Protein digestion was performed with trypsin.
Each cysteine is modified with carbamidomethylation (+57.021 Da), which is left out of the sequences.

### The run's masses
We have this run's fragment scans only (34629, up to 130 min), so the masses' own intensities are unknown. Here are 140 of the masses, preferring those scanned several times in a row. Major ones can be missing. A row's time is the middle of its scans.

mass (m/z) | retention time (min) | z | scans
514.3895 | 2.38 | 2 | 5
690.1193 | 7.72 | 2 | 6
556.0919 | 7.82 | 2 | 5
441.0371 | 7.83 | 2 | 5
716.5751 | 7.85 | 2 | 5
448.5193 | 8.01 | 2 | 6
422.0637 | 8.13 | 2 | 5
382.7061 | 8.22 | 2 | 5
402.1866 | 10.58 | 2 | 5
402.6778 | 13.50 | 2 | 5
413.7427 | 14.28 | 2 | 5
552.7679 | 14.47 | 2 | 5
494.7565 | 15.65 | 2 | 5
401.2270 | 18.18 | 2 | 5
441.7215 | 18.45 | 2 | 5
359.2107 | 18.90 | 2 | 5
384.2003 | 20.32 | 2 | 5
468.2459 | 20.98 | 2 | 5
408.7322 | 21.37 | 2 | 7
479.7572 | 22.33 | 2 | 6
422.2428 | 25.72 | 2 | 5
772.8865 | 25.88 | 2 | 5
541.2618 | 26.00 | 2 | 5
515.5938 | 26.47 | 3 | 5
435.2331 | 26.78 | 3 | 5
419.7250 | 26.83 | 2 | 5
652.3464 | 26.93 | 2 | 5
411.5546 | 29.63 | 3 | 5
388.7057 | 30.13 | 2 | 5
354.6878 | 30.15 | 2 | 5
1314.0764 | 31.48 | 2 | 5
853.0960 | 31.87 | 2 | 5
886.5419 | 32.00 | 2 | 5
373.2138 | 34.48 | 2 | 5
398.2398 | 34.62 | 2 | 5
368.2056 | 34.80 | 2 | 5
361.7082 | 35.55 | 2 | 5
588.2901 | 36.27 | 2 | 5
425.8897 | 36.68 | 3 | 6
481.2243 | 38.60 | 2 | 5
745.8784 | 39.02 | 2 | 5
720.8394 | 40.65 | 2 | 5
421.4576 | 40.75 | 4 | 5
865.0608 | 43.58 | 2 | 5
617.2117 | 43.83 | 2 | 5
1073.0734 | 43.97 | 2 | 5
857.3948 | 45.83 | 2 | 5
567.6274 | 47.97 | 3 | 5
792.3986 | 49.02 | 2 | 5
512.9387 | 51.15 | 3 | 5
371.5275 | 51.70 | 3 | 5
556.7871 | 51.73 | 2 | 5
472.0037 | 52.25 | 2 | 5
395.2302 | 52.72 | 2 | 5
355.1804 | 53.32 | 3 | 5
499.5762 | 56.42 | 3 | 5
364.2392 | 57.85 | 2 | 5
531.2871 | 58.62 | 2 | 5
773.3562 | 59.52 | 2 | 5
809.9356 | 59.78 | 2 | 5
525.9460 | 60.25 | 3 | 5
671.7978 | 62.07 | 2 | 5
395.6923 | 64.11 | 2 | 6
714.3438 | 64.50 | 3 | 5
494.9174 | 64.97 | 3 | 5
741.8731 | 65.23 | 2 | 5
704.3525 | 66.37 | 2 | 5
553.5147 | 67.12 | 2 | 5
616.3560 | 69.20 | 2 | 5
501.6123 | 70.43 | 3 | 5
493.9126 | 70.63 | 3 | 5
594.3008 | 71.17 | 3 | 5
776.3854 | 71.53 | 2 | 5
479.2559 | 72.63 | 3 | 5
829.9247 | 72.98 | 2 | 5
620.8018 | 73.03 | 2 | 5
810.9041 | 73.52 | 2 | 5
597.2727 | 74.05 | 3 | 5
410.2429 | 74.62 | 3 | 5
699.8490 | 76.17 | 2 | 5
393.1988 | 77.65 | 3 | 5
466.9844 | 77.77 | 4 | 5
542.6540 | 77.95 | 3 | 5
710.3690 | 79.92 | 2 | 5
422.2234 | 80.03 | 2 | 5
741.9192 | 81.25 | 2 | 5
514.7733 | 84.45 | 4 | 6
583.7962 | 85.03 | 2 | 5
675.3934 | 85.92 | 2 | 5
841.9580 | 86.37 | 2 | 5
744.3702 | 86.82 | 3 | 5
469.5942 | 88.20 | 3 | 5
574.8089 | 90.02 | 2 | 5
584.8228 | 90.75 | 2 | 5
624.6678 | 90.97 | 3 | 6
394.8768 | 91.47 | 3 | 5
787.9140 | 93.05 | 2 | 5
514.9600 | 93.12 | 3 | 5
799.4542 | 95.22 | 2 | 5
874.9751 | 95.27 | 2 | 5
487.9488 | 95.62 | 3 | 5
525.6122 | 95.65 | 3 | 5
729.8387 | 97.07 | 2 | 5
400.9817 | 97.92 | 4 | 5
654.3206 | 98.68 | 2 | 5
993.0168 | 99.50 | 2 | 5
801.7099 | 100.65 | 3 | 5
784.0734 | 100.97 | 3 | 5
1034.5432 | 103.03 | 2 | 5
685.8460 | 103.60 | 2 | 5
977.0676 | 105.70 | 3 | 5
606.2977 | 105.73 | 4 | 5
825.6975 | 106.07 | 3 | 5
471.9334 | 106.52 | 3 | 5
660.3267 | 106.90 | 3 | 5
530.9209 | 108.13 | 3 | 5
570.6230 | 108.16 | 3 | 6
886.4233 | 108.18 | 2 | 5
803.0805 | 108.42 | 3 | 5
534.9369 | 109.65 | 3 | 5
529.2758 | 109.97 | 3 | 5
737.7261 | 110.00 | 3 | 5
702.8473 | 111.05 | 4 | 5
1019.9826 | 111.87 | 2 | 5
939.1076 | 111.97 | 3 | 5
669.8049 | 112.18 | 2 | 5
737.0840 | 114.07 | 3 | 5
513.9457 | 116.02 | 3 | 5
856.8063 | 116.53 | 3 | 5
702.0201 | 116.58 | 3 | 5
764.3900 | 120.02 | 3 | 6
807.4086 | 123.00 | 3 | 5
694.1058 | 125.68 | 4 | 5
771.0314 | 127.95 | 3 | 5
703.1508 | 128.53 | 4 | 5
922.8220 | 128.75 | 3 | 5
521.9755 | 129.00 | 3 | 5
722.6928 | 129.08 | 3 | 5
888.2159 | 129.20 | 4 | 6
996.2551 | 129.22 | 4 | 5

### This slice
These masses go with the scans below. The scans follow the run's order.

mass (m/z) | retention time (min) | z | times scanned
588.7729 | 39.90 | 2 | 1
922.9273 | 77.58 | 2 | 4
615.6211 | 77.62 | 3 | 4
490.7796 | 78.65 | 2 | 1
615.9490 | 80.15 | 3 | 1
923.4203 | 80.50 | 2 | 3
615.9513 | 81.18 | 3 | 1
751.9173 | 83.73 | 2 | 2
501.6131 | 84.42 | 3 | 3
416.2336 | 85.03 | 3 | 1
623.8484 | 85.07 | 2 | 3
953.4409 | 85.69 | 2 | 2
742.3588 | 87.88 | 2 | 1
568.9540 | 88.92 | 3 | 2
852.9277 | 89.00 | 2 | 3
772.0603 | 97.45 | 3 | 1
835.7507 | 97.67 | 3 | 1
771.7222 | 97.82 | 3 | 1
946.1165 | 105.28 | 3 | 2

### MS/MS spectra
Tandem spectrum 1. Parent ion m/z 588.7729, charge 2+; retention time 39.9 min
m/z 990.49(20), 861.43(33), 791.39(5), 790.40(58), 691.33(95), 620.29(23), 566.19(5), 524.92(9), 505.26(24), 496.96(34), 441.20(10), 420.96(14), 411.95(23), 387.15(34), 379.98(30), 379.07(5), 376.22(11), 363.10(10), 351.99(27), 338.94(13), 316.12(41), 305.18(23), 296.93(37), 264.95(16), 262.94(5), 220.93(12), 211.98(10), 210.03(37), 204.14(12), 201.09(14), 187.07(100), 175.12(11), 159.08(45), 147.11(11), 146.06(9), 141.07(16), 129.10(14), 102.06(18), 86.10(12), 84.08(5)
Sequences that fit:
1. GEEAVADEATGK (confidence 0.99)
Peak assignments:
84.08,K-NH3 immonium
102.06,E immonium
129.10,y1-H2O
147.11,y1
159.08,a2
187.07,b2
201.09,internal EA
204.14,y2
305.18,y3
316.12,b3
376.22,y4
387.15,b4
505.26,y5
620.29,y6
691.33,y7
790.40,y8
861.43,y9
990.49,y10

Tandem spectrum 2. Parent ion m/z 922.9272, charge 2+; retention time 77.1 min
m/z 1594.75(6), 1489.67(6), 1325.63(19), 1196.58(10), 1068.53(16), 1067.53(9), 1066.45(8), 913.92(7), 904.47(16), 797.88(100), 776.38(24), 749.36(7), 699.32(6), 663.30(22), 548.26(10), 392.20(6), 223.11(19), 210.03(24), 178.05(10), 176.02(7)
Sequences that fit:
1. SYPTAEEYKLDMANGR (confidence 0.99)
Peak assignments:
223.11,a2
548.26,y5
663.30,y6
749.36,y13^2
776.38,y7
797.88,y14^2
904.47,y8
913.92,parent-H2O^2
1067.53,y9
1196.58,y10
1325.63,y11
1594.75,y14

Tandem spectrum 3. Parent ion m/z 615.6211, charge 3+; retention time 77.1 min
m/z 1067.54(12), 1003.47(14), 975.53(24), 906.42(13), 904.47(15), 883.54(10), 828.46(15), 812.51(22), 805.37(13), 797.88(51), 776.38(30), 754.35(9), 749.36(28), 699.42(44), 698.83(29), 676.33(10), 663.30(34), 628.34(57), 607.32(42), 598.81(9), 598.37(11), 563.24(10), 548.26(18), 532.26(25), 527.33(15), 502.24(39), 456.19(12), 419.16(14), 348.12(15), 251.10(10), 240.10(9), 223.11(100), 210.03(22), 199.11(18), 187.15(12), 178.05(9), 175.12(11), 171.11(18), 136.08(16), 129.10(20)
The same neutral mass as scan 2, in a different charge state and at about the same time. The peaks in common include that scan's y5, y6, y7, y8, y9, y13^2 and y14^2.
Sequences that fit:
1. SYPTAEEYKLDMANGR (confidence 0.99)
Peak assignments:
136.08,Y immonium
171.11,internal PT-CO
175.12,y1
199.11,internal PT
223.11,a2
251.10,b2
532.26,y14^3
548.26,y5
663.30,y6
698.83,y12^2
749.36,y13^2
776.38,y7
797.88,y14^2
904.47,y8
1067.54,y9
Probable second peptide in the scan: LDPTELADSDR [z=2] - y5 563.24, y6 676.33, y7 805.37, y8 906.42, y9 1003.47

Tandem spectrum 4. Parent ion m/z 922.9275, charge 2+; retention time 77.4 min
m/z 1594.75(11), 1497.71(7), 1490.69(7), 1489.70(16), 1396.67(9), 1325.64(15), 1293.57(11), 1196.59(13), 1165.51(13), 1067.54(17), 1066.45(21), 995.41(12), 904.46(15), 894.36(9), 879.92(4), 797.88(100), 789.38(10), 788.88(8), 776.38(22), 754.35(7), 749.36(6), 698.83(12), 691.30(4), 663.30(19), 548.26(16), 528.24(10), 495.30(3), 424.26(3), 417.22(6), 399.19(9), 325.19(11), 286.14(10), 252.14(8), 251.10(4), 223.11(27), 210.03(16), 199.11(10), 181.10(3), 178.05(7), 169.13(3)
The same precursor as scan 2 and at about the same time. The peaks in common include scan 2's y7, y8, y9, y10, y11, y13^2, y14 and y14^2.
Sequences that fit:
1. SYPTAEEYKLDMANGR (confidence 0.99)
Peak assignments:
181.10,internal PT-H2O
199.11,internal PT
223.11,a2
251.10,b2
399.19,internal PTAE
417.22,y4
528.24,internal PTAEE
548.26,y5
663.30,y6
691.30,internal PTAEEY
698.83,y12^2
749.36,y13^2
776.38,y7
788.88,y14-H2O^2
789.38,y14-NH3^2
797.88,y14^2
904.46,y8
1067.54,y9
1196.59,y10
1325.64,y11
1396.67,y12
1497.71,y13
1594.75,y14

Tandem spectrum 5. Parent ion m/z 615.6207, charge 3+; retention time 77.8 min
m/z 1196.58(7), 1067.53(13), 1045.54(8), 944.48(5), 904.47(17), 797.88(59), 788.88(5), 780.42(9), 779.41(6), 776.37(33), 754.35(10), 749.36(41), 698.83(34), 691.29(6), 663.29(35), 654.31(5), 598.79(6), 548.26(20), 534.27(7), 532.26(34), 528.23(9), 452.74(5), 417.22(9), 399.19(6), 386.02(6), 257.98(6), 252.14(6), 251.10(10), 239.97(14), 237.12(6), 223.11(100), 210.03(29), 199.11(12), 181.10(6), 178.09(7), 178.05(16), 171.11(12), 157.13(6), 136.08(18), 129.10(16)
Same neutral mass as scan 4, in a different charge state and at about the same time. The peaks in common include that scan's y6, y7, y8, y9, y10, y12^2, y13^2 and y14^2.
Sequences that fit:
1. SYPTAEEYKLDMANGR (confidence 0.99)
Peak assignments:
136.08,Y immonium
171.11,internal PT-CO
181.10,internal PT-H2O
199.11,internal PT
223.11,a2
251.10,b2
399.19,internal PTAE
417.22,y4
452.74,y8^2
528.23,internal PTAEE
532.26,y14^3
534.27,y9^2
548.26,y5
598.79,y10^2
654.31,y11-H2O^2
663.29,y6
691.29,internal PTAEEY
698.83,y12^2
749.36,y13^2
776.37,y7
788.88,y14-H2O^2
797.88,y14^2
904.47,y8
1067.53,y9
1196.58,y10

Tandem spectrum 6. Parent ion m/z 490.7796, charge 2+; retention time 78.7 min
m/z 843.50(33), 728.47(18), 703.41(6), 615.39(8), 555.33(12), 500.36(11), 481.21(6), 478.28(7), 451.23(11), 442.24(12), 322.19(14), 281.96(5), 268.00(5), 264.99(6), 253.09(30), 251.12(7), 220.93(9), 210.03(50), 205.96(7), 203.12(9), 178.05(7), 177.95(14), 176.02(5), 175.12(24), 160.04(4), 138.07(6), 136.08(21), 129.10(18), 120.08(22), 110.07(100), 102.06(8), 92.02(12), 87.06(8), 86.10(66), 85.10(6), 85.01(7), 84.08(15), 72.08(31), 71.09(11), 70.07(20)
Sequences that fit:
1. HDLDLIVR (confidence 0.98)
Peak assignments:
72.08,V immonium
86.10,L/I immonium
110.07,H immonium
175.12,y1
253.09,b2
481.21,b4
500.36,y4
615.39,y5
728.47,y6
843.50,y7

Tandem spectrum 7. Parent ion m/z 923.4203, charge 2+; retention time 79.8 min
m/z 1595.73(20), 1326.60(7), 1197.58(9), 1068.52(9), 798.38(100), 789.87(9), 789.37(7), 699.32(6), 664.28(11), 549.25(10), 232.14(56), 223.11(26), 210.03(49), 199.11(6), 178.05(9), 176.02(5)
Compared with scan 3, the neutral mass is about 0.98 Da heavier. Moved by the same mass, divided by the ion's charge: scan 3's y5 to 549.25, y6 to 664.28, y9 to 1068.52, y12^2 to 699.32, y14^2 to 798.38.
Sequences that fit:
1. SYPTAEEYKLDMAN(deam)GR (confidence 0.90)
Peak assignments:
199.11,internal PT
223.11,a2
232.14,y2
549.25,y5
664.28,y6
699.32,y12^2
789.37,y14-H2O^2
789.87,y14-NH3^2
798.38,y14^2
1068.52,y9
1197.58,y10
1326.60,y11
1595.73,y14

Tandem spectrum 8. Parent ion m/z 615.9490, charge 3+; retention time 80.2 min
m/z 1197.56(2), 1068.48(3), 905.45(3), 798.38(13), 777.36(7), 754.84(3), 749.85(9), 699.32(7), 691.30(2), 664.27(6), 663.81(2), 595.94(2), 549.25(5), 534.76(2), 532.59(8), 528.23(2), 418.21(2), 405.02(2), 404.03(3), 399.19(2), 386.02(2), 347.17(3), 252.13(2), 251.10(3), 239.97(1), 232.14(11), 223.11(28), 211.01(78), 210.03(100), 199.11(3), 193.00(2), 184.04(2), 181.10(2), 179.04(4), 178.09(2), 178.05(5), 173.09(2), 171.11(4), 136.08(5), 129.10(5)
Same neutral mass as scan 7, at another charge and at about the same time. Recurring here: scan 7's y2, y5, y6, y10, y12^2 and y14^2.
Sequences that fit:
1. SYPTAEEYKLDMAN(deam)GR (confidence 0.99)
Peak assignments:
136.08,Y immonium
223.11,a2
232.14,y2
251.10,b2
347.17,y3
399.19,internal PTAE
418.21,y4
528.23,internal PTAEE
532.59,y14^3
534.76,y9^2
549.25,y5
663.81,y11^2
664.27,y6
691.30,internal PTAEEY
699.32,y12^2
749.85,y13^2
777.36,y7
798.38,y14^2
905.45,y8
1197.56,y10

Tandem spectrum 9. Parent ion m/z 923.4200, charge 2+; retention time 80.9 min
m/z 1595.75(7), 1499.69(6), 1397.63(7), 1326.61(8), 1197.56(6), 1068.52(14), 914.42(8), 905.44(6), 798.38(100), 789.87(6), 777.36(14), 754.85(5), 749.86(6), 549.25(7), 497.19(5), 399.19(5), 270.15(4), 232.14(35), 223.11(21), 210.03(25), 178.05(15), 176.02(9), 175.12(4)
The same neutral mass as scan 8, in a different charge state. Shared peaks include that scan's y2, y5, y7, y10, y13^2 and y14^2.
Sequences that fit:
1. SYPTAEEYKLDMAN(deam)GR (confidence 0.99)
Peak assignments:
175.12,y1
223.11,a2
232.14,y2
270.15,internal PTA
399.19,internal PTAE
549.25,y5
749.86,y13^2
777.36,y7
789.87,y14-NH3^2
798.38,y14^2
914.42,parent-H2O^2
1068.52,y9
1197.56,y10
1326.61,y11
1397.63,y12
1499.69,b13
1595.75,y14

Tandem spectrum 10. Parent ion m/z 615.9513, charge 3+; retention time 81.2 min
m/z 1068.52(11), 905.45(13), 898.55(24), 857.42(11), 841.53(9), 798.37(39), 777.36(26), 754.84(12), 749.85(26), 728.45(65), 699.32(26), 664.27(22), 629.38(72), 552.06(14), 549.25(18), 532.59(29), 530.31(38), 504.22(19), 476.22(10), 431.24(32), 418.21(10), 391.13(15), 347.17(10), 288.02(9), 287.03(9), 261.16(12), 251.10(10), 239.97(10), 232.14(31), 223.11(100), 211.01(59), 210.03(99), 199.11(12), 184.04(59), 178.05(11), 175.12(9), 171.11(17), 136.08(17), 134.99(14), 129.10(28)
Same neutral mass as scan 7, at another charge. The peaks in common include that scan's y2, y5, y6, y9, y12^2 and y14^2.
Sequences that fit:
1. SYPTAEEYKLDMAN(deam)GR (confidence 0.99)
Peak assignments:
136.08,Y immonium
175.12,y1
223.11,a2
232.14,y2
251.10,b2
347.17,y3
418.21,y4
532.59,y14^3
549.25,y5
664.27,y6
699.32,y12^2
749.85,y13^2
777.36,y7
798.37,y14^2
905.45,y8
1068.52,y9

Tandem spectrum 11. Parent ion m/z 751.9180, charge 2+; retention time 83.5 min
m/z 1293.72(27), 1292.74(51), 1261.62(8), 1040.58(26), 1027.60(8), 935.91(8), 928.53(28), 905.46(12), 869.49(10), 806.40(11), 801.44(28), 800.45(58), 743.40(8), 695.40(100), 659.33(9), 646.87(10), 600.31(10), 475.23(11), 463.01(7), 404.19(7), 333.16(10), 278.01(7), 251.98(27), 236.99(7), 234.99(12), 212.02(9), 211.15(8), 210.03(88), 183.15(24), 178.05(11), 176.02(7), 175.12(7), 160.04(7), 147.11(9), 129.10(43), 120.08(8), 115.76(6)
Sequences that fit:
1. KIDQLVFPSADAAK (confidence 0.90)
Peak assignments:
120.08,F immonium
147.11,y1
659.33,y7
743.40,parent-NH3^2
806.40,y8
905.46,y9
1261.62,y12

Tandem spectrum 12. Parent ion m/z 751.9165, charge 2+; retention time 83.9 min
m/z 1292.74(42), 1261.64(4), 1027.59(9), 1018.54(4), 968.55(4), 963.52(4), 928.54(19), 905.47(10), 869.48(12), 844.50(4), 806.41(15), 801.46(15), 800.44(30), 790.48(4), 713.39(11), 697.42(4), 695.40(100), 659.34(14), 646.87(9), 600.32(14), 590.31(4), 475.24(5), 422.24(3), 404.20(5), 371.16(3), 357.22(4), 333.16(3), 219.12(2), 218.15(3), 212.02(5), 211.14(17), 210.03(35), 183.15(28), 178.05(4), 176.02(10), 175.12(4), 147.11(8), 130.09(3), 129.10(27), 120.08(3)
Same precursor as scan 11 and at about the same time. The peaks in common include scan 11's y1, y7, y8, y9 and y12.
Sequences that fit:
1. KIDQLVFPSADAAK (confidence 0.99)
Peak assignments:
120.08,F immonium
129.10,y1-H2O
130.09,y1-NH3
147.11,y1
218.15,y2
357.22,b3
659.34,y7
697.42,b6
806.41,y8
844.50,b7
905.47,y9
1018.54,y10
1261.64,y12
Probable second peptide in the scan: LPPGGIVGVIGPNGAGK [z=2] - b2 211.14, b5 422.24, y8 713.39, b9 790.48, y11 968.55, y15 1292.74

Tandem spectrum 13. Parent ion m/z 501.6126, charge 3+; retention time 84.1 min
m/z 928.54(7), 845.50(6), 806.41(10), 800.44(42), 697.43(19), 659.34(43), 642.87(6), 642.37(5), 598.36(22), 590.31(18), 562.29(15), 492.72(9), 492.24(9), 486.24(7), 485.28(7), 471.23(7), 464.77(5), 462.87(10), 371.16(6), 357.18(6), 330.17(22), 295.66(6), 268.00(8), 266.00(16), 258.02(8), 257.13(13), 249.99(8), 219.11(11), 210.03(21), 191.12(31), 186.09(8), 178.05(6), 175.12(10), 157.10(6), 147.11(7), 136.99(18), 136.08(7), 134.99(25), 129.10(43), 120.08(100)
The same neutral mass as scan 12, at another charge and at about the same time. The peaks in common include scan 12's b6, y1, y7 and y8.
Sequences that fit:
1. KIDQLVFPSADAAK (confidence 0.90)
Peak assignments:
120.08,F immonium
129.10,y1-H2O
147.11,y1
330.17,y7^2
357.18,internal IDQ
371.16,internal PSAD
485.28,b4
562.29,y6
598.36,b5
659.34,y7
697.43,b6
806.41,y8

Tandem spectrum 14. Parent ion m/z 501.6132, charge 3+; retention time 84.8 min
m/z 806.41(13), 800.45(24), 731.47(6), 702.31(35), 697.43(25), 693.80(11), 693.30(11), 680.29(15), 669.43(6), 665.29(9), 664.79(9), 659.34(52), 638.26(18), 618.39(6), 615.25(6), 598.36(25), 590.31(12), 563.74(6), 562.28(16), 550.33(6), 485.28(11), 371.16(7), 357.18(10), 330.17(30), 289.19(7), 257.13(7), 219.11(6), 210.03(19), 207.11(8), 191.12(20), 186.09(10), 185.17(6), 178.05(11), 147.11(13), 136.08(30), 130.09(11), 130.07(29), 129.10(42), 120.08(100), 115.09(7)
The same neutral mass as scan 12, in a different charge state. Shared peaks include scan 12's b6, y1, y7 and y8.
Sequences that fit:
1. KIDQLVFPSADAAK (confidence 0.99)
Peak assignments:
120.08,F immonium
129.10,y1-H2O
130.09,y1-NH3
147.11,y1
289.19,y3
330.17,y7^2
357.18,internal IDQ
371.16,internal PSAD
485.28,b4
562.28,y6
598.36,b5
659.34,y7
669.43,a6
697.43,b6
806.41,y8

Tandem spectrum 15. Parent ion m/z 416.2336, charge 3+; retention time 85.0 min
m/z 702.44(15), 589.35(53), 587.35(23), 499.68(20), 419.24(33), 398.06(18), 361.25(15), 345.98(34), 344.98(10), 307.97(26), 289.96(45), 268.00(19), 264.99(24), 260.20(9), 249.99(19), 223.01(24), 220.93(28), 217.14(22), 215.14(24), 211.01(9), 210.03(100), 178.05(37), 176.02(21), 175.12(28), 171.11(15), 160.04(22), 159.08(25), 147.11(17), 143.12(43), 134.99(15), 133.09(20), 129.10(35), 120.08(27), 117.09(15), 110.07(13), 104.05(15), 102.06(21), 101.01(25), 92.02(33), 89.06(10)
Sequences that fit:
1. AVDASTLEVTLK (confidence 0.99)
Peak assignments:
102.06,E immonium
129.10,y1-H2O
143.12,a2
147.11,y1
171.11,b2
260.20,y2
361.25,y3
589.35,y5
702.44,y6

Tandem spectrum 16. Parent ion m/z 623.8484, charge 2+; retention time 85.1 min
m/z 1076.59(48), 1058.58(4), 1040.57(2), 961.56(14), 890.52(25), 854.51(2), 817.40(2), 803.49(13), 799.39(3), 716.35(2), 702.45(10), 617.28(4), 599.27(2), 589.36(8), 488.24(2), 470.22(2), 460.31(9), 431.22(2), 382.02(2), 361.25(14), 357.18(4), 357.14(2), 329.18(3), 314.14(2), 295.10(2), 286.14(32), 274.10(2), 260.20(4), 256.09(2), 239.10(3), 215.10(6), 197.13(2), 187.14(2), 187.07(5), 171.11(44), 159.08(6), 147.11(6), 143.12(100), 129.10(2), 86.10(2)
The same neutral mass as scan 15, at another charge and at about the same time. Shared peaks include scan 15's b2, y1, y2, y3, y5 and y6.
Sequences that fit:
1. AVDASTLEVTLK (confidence 0.99)
Peak assignments:
86.10,L/I immonium
129.10,y1-H2O
143.12,a2
147.11,y1
159.08,internal AS
171.11,b2
187.07,internal DA
215.10,internal VD
256.09,internal DAS-H2O
260.20,y2
274.10,internal DAS
286.14,b3
329.18,a4
357.18,b4
361.25,y3
431.22,internal STLE
460.31,y4
589.36,y5
702.45,y6
803.49,y7
890.52,y8
961.56,y9
1058.58,y10-H2O
1076.59,y10

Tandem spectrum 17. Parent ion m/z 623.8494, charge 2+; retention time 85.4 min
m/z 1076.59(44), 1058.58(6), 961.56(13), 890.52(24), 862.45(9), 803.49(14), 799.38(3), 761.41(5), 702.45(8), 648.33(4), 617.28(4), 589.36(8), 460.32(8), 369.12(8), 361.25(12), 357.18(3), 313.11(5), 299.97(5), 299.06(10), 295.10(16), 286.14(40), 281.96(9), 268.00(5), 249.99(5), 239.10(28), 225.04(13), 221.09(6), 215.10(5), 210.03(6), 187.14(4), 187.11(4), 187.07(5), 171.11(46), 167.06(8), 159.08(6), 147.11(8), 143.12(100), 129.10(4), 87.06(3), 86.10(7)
The same precursor as scan 16 and at about the same time. Recurring here: scan 16's y3, y4, y5, y6, y7, y8, y9 and y10.
Sequences that fit:
1. AVDASTLEVTLK (confidence 0.99)
Peak assignments:
86.10,L/I immonium
129.10,y1-H2O
143.12,a2
147.11,y1
159.08,internal AS
171.11,b2
187.07,internal DA
187.11,internal VD-CO
215.10,internal VD
286.14,b3
357.18,b4
361.25,y3
460.32,y4
589.36,y5
702.45,y6
803.49,y7
890.52,y8
961.56,y9
1058.58,y10-H2O
1076.59,y10

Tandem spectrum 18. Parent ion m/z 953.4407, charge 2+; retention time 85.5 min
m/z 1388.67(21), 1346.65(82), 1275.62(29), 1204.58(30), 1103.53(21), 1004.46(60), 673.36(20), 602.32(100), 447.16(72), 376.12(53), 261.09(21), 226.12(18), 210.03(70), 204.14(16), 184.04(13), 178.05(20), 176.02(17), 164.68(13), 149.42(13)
Sequences that fit:
1. MEDAIAATVDDTAPETAGK (confidence 0.99)
Peak assignments:
204.14,y2
261.09,b2
376.12,b3
447.16,b4
602.32,y6
673.36,y7
1004.46,y10
1103.53,y11
1204.58,y12
1275.62,y13
1346.65,y14

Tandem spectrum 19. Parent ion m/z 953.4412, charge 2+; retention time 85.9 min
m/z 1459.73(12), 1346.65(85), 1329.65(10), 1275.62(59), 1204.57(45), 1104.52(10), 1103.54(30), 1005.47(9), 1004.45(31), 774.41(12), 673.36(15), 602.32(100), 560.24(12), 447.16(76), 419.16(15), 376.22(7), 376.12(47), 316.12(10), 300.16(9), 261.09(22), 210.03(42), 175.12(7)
Same precursor as scan 18 and at about the same time. The peaks in common include that scan's b4, y6, y7, y10, y11, y12, y13 and y14.
Sequences that fit:
1. MEDAIAATVDDTAPETAGK (confidence 0.99)
Peak assignments:
261.09,b2
300.16,internal DAI
316.12,internal EDA
376.12,b3
376.22,y4
419.16,a4
447.16,b4
560.24,b5
602.32,y6
673.36,y7
774.41,y8
1004.45,y10
1103.54,y11
1204.57,y12
1275.62,y13
1329.65,y14-NH3
1346.65,y14
1459.73,y15

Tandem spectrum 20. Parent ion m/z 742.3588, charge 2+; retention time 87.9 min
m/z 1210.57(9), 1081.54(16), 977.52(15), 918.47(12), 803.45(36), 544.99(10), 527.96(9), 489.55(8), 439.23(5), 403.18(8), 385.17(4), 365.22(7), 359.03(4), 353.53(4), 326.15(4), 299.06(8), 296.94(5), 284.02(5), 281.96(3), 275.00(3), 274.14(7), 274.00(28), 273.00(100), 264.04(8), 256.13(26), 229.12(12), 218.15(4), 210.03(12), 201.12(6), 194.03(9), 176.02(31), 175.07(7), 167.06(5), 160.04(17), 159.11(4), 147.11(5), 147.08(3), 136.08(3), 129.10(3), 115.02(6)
Sequences that fit:
1. SSVEYDPNNIFAK (confidence 0.99)
Peak assignments:
129.10,y1-H2O
136.08,Y immonium
147.08,a2
147.11,y1
175.07,b2
201.12,y2-NH3
218.15,y2
256.13,b3-H2O
274.14,b3
326.15,internal PNN
365.22,y3
385.17,b4-H2O
403.18,b4
439.23,internal PNNI
803.45,y7
918.47,y8
1081.54,y9
1210.57,y10

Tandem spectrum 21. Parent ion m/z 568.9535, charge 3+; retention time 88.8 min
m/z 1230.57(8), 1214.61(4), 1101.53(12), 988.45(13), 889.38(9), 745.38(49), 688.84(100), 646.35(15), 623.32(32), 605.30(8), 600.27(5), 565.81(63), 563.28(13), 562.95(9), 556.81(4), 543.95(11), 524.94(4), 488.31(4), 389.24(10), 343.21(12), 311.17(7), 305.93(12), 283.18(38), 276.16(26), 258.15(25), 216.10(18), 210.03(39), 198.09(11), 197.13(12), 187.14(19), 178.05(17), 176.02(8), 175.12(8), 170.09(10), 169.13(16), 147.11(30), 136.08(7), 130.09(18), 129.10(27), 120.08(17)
Sequences that fit:
1. GGTLMDERDIEVIEK (confidence 0.99)
Peak assignments:
129.10,y1-H2O
130.09,y1-NH3
147.11,y1
198.09,b3-H2O
216.10,b3
258.15,y2-H2O
276.16,y2
311.17,b4-H2O
389.24,y3
488.31,y4
556.81,y9-H2O^2
562.95,parent-H2O^3
563.28,parent-NH3^3
565.81,y9^2
600.27,b11-H2O^2
623.32,y10^2
688.84,y11^2
745.38,y12^2

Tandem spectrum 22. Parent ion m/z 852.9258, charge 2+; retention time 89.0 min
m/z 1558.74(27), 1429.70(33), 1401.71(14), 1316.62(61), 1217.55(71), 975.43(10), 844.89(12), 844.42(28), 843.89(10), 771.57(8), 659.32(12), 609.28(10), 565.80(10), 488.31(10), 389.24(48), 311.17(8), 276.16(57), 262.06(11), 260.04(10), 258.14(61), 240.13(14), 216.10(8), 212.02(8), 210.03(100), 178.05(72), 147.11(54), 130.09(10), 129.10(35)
Same neutral mass as scan 21, at another charge and at about the same time. Shared peaks include that scan's b3, y1, y2, y3, y4 and y9^2.
Sequences that fit:
1. GGTLMDERDIEVIEK (confidence 0.99)
Peak assignments:
129.10,y1-H2O
130.09,y1-NH3
147.11,y1
216.10,b3
258.14,y2-H2O
276.16,y2
311.17,b4-H2O
389.24,y3
488.31,y4
565.80,y9^2
609.28,b11^2
844.42,parent-NH3^2
975.43,b9
1217.55,b11
1316.62,b12
1401.71,a13
1429.70,b13
1558.74,b14

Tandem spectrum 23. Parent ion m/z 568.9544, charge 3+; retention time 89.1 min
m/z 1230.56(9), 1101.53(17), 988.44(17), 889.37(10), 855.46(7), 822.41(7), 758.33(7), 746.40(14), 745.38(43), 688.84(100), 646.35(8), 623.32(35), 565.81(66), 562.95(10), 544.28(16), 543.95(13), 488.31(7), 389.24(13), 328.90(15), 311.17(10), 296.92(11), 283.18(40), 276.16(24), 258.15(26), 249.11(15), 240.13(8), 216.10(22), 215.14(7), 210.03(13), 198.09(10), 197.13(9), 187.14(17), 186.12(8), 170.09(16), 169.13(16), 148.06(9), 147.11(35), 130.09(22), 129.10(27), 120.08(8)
The same precursor as scan 21 and at about the same time. The peaks in common include that scan's y1, y2, y3, y4, y9^2, y10^2, y11^2 and y12^2.
Sequences that fit:
1. GGTLMDERDIEVIEK (confidence 0.99)
Peak assignments:
129.10,y1-H2O
130.09,y1-NH3
147.11,y1
187.14,internal TL-CO
197.13,internal TL-H2O
198.09,b3-H2O
215.14,internal TL
216.10,b3
258.15,y2-H2O
276.16,y2
311.17,b4-H2O
389.24,y3
488.31,y4
562.95,parent-H2O^3
565.81,y9^2
623.32,y10^2
688.84,y11^2
745.38,y12^2

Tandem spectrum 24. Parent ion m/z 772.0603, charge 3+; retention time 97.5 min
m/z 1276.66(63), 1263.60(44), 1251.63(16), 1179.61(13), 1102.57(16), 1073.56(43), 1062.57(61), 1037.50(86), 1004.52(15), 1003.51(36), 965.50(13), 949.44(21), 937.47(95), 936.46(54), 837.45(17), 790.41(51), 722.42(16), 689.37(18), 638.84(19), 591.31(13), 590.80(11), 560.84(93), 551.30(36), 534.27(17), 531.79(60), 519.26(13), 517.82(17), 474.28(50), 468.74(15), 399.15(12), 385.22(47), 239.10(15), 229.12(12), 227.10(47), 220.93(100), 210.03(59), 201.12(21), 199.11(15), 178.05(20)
Sequences that fit:
1. DLRPGPNGETPEIFTNTPMVK with an M+1 precursor (confidence 0.99)
Peak assignments:
199.11,internal TP
201.12,a2
227.10,internal PE
229.12,b2
385.22,b3
468.74,b9^2
474.28,y4
519.26,b10^2
638.84,y11^2
689.37,y6
790.41,y7
936.46,b9
937.47,y8
1037.50,b10
1179.61,y10
1263.60,b12
1276.66,y11

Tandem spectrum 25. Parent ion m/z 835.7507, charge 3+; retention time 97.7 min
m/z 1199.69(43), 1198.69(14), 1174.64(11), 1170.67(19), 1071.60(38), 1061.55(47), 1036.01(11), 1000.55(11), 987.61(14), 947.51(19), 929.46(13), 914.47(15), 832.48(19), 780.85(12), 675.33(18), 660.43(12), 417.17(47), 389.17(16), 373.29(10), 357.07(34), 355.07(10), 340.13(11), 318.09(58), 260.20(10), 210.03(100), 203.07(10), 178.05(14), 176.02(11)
Sequences that fit:
1. SDDVIVKDSN(deam)GAQLNDGDSVTLIK with an M+1 precursor (confidence 0.85)
Peak assignments:
203.07,b2
260.20,y2
318.09,b3
373.29,y3
389.17,a4
417.17,b4
660.43,y6
832.48,y8
929.46,y18-H2O^2
947.51,y9
1061.55,y10
1174.64,y11

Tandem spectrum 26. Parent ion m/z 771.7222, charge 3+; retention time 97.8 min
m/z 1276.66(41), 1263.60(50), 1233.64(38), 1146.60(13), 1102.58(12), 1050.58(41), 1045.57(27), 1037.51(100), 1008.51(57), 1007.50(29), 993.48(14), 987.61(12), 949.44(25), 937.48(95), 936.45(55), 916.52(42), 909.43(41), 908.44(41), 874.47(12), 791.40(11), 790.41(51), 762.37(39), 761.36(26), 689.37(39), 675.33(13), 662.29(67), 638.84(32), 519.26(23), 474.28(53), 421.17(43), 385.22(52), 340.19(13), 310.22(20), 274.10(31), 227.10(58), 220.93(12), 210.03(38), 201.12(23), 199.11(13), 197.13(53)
Sequences that fit:
1. DLRPGPNGETPEIFTNTPMVK (confidence 0.90)
Peak assignments:
199.11,internal TP
201.12,a2
227.10,internal PE
340.19,internal PEI
385.22,b3
474.28,y4
519.26,b10^2
638.84,y11^2
689.37,y6
762.37,b14^2
790.41,y7
936.45,b9
937.48,y8
1037.51,b10
1050.58,y9
1263.60,b12
1276.66,y11
Probable second peptide in the scan: SGEFIVFVGPSGCGK [z=2] - b3 274.10, b4 421.17, y7 662.29, y8 761.36, y10 1007.50

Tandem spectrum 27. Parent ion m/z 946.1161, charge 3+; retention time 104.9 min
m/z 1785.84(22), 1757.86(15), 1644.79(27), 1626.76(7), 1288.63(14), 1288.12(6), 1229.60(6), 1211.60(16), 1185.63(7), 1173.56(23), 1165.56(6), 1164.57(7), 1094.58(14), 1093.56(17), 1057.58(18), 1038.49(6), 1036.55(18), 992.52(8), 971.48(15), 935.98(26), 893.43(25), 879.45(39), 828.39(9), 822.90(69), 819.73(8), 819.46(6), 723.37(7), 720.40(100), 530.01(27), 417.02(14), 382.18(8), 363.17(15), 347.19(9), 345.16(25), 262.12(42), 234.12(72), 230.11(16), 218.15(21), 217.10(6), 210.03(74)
Sequences that fit:
1. NFTQCDSLLIGNQCGAHTVPYIEAK (confidence 0.99)
Peak assignments:
218.15,y2
230.11,internal TQ
234.12,a2
262.12,b2
345.16,b3-H2O
347.19,y3
363.17,b3
720.40,y6
819.46,y7
822.90,y15^2
879.45,y16^2
935.98,y17^2
992.52,y18^2
1057.58,y9
1093.56,y20^2
1164.57,y21-H2O^2
1173.56,y21^2
1185.63,y11
1288.12,y23^2
1288.63,y23^2 isotope
1626.76,y15-H2O
1644.79,y15
1757.86,y16

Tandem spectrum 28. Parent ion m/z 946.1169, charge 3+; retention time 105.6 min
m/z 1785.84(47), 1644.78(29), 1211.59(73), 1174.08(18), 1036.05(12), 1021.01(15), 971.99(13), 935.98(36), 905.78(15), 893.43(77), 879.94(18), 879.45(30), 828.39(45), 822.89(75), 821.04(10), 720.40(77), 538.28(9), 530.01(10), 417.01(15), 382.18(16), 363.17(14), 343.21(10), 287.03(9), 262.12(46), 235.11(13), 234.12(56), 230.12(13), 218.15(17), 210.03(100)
The same precursor as scan 27. The peaks in common include that scan's b2, b3, y2, y6, y15, y15^2, y16^2 and y17^2.
Sequences that fit:
1. NFTQCDSLLIGNQCGAHTVPYIEAK (confidence 0.90)
Peak assignments:
218.15,y2
230.12,internal TQ
234.12,a2
262.12,b2
363.17,b3
720.40,y6
822.89,y15^2
879.45,y16^2
935.98,y17^2
1036.05,y19^2
1644.78,y15

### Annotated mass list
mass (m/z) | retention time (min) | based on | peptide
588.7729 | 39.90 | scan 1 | GEEAVADEATGK
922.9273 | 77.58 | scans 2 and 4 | SYPTAEEYKLDMANGR
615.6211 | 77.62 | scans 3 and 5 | SYPTAEEYKLDMANGR
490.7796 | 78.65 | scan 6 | HDLDLIVR
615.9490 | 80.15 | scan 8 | SYPTAEEYKLDMAN(deam)GR
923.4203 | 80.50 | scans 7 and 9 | SYPTAEEYKLDMAN(deam)GR
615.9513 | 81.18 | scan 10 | SYPTAEEYKLDMAN(deam)GR
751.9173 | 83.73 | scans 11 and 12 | KIDQLVFPSADAAK
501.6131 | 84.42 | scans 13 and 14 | KIDQLVFPSADAAK
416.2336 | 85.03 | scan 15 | AVDASTLEVTLK
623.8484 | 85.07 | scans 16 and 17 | AVDASTLEVTLK
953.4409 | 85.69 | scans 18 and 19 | MEDAIAATVDDTAPETAGK
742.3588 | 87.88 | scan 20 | SSVEYDPNNIFAK
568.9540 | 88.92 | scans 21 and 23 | GGTLMDERDIEVIEK
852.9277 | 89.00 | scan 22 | GGTLMDERDIEVIEK
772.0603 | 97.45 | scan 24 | DLRPGPNGETPEIFTNTPMVK with an M+1 precursor
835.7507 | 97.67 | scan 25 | SDDVIVKDSN(deam)GAQLNDGDSVTLIK with an M+1 precursor
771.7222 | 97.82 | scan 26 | DLRPGPNGETPEIFTNTPMVK
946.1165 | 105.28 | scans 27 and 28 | NFTQCDSLLIGNQCGAHTVPYIEAK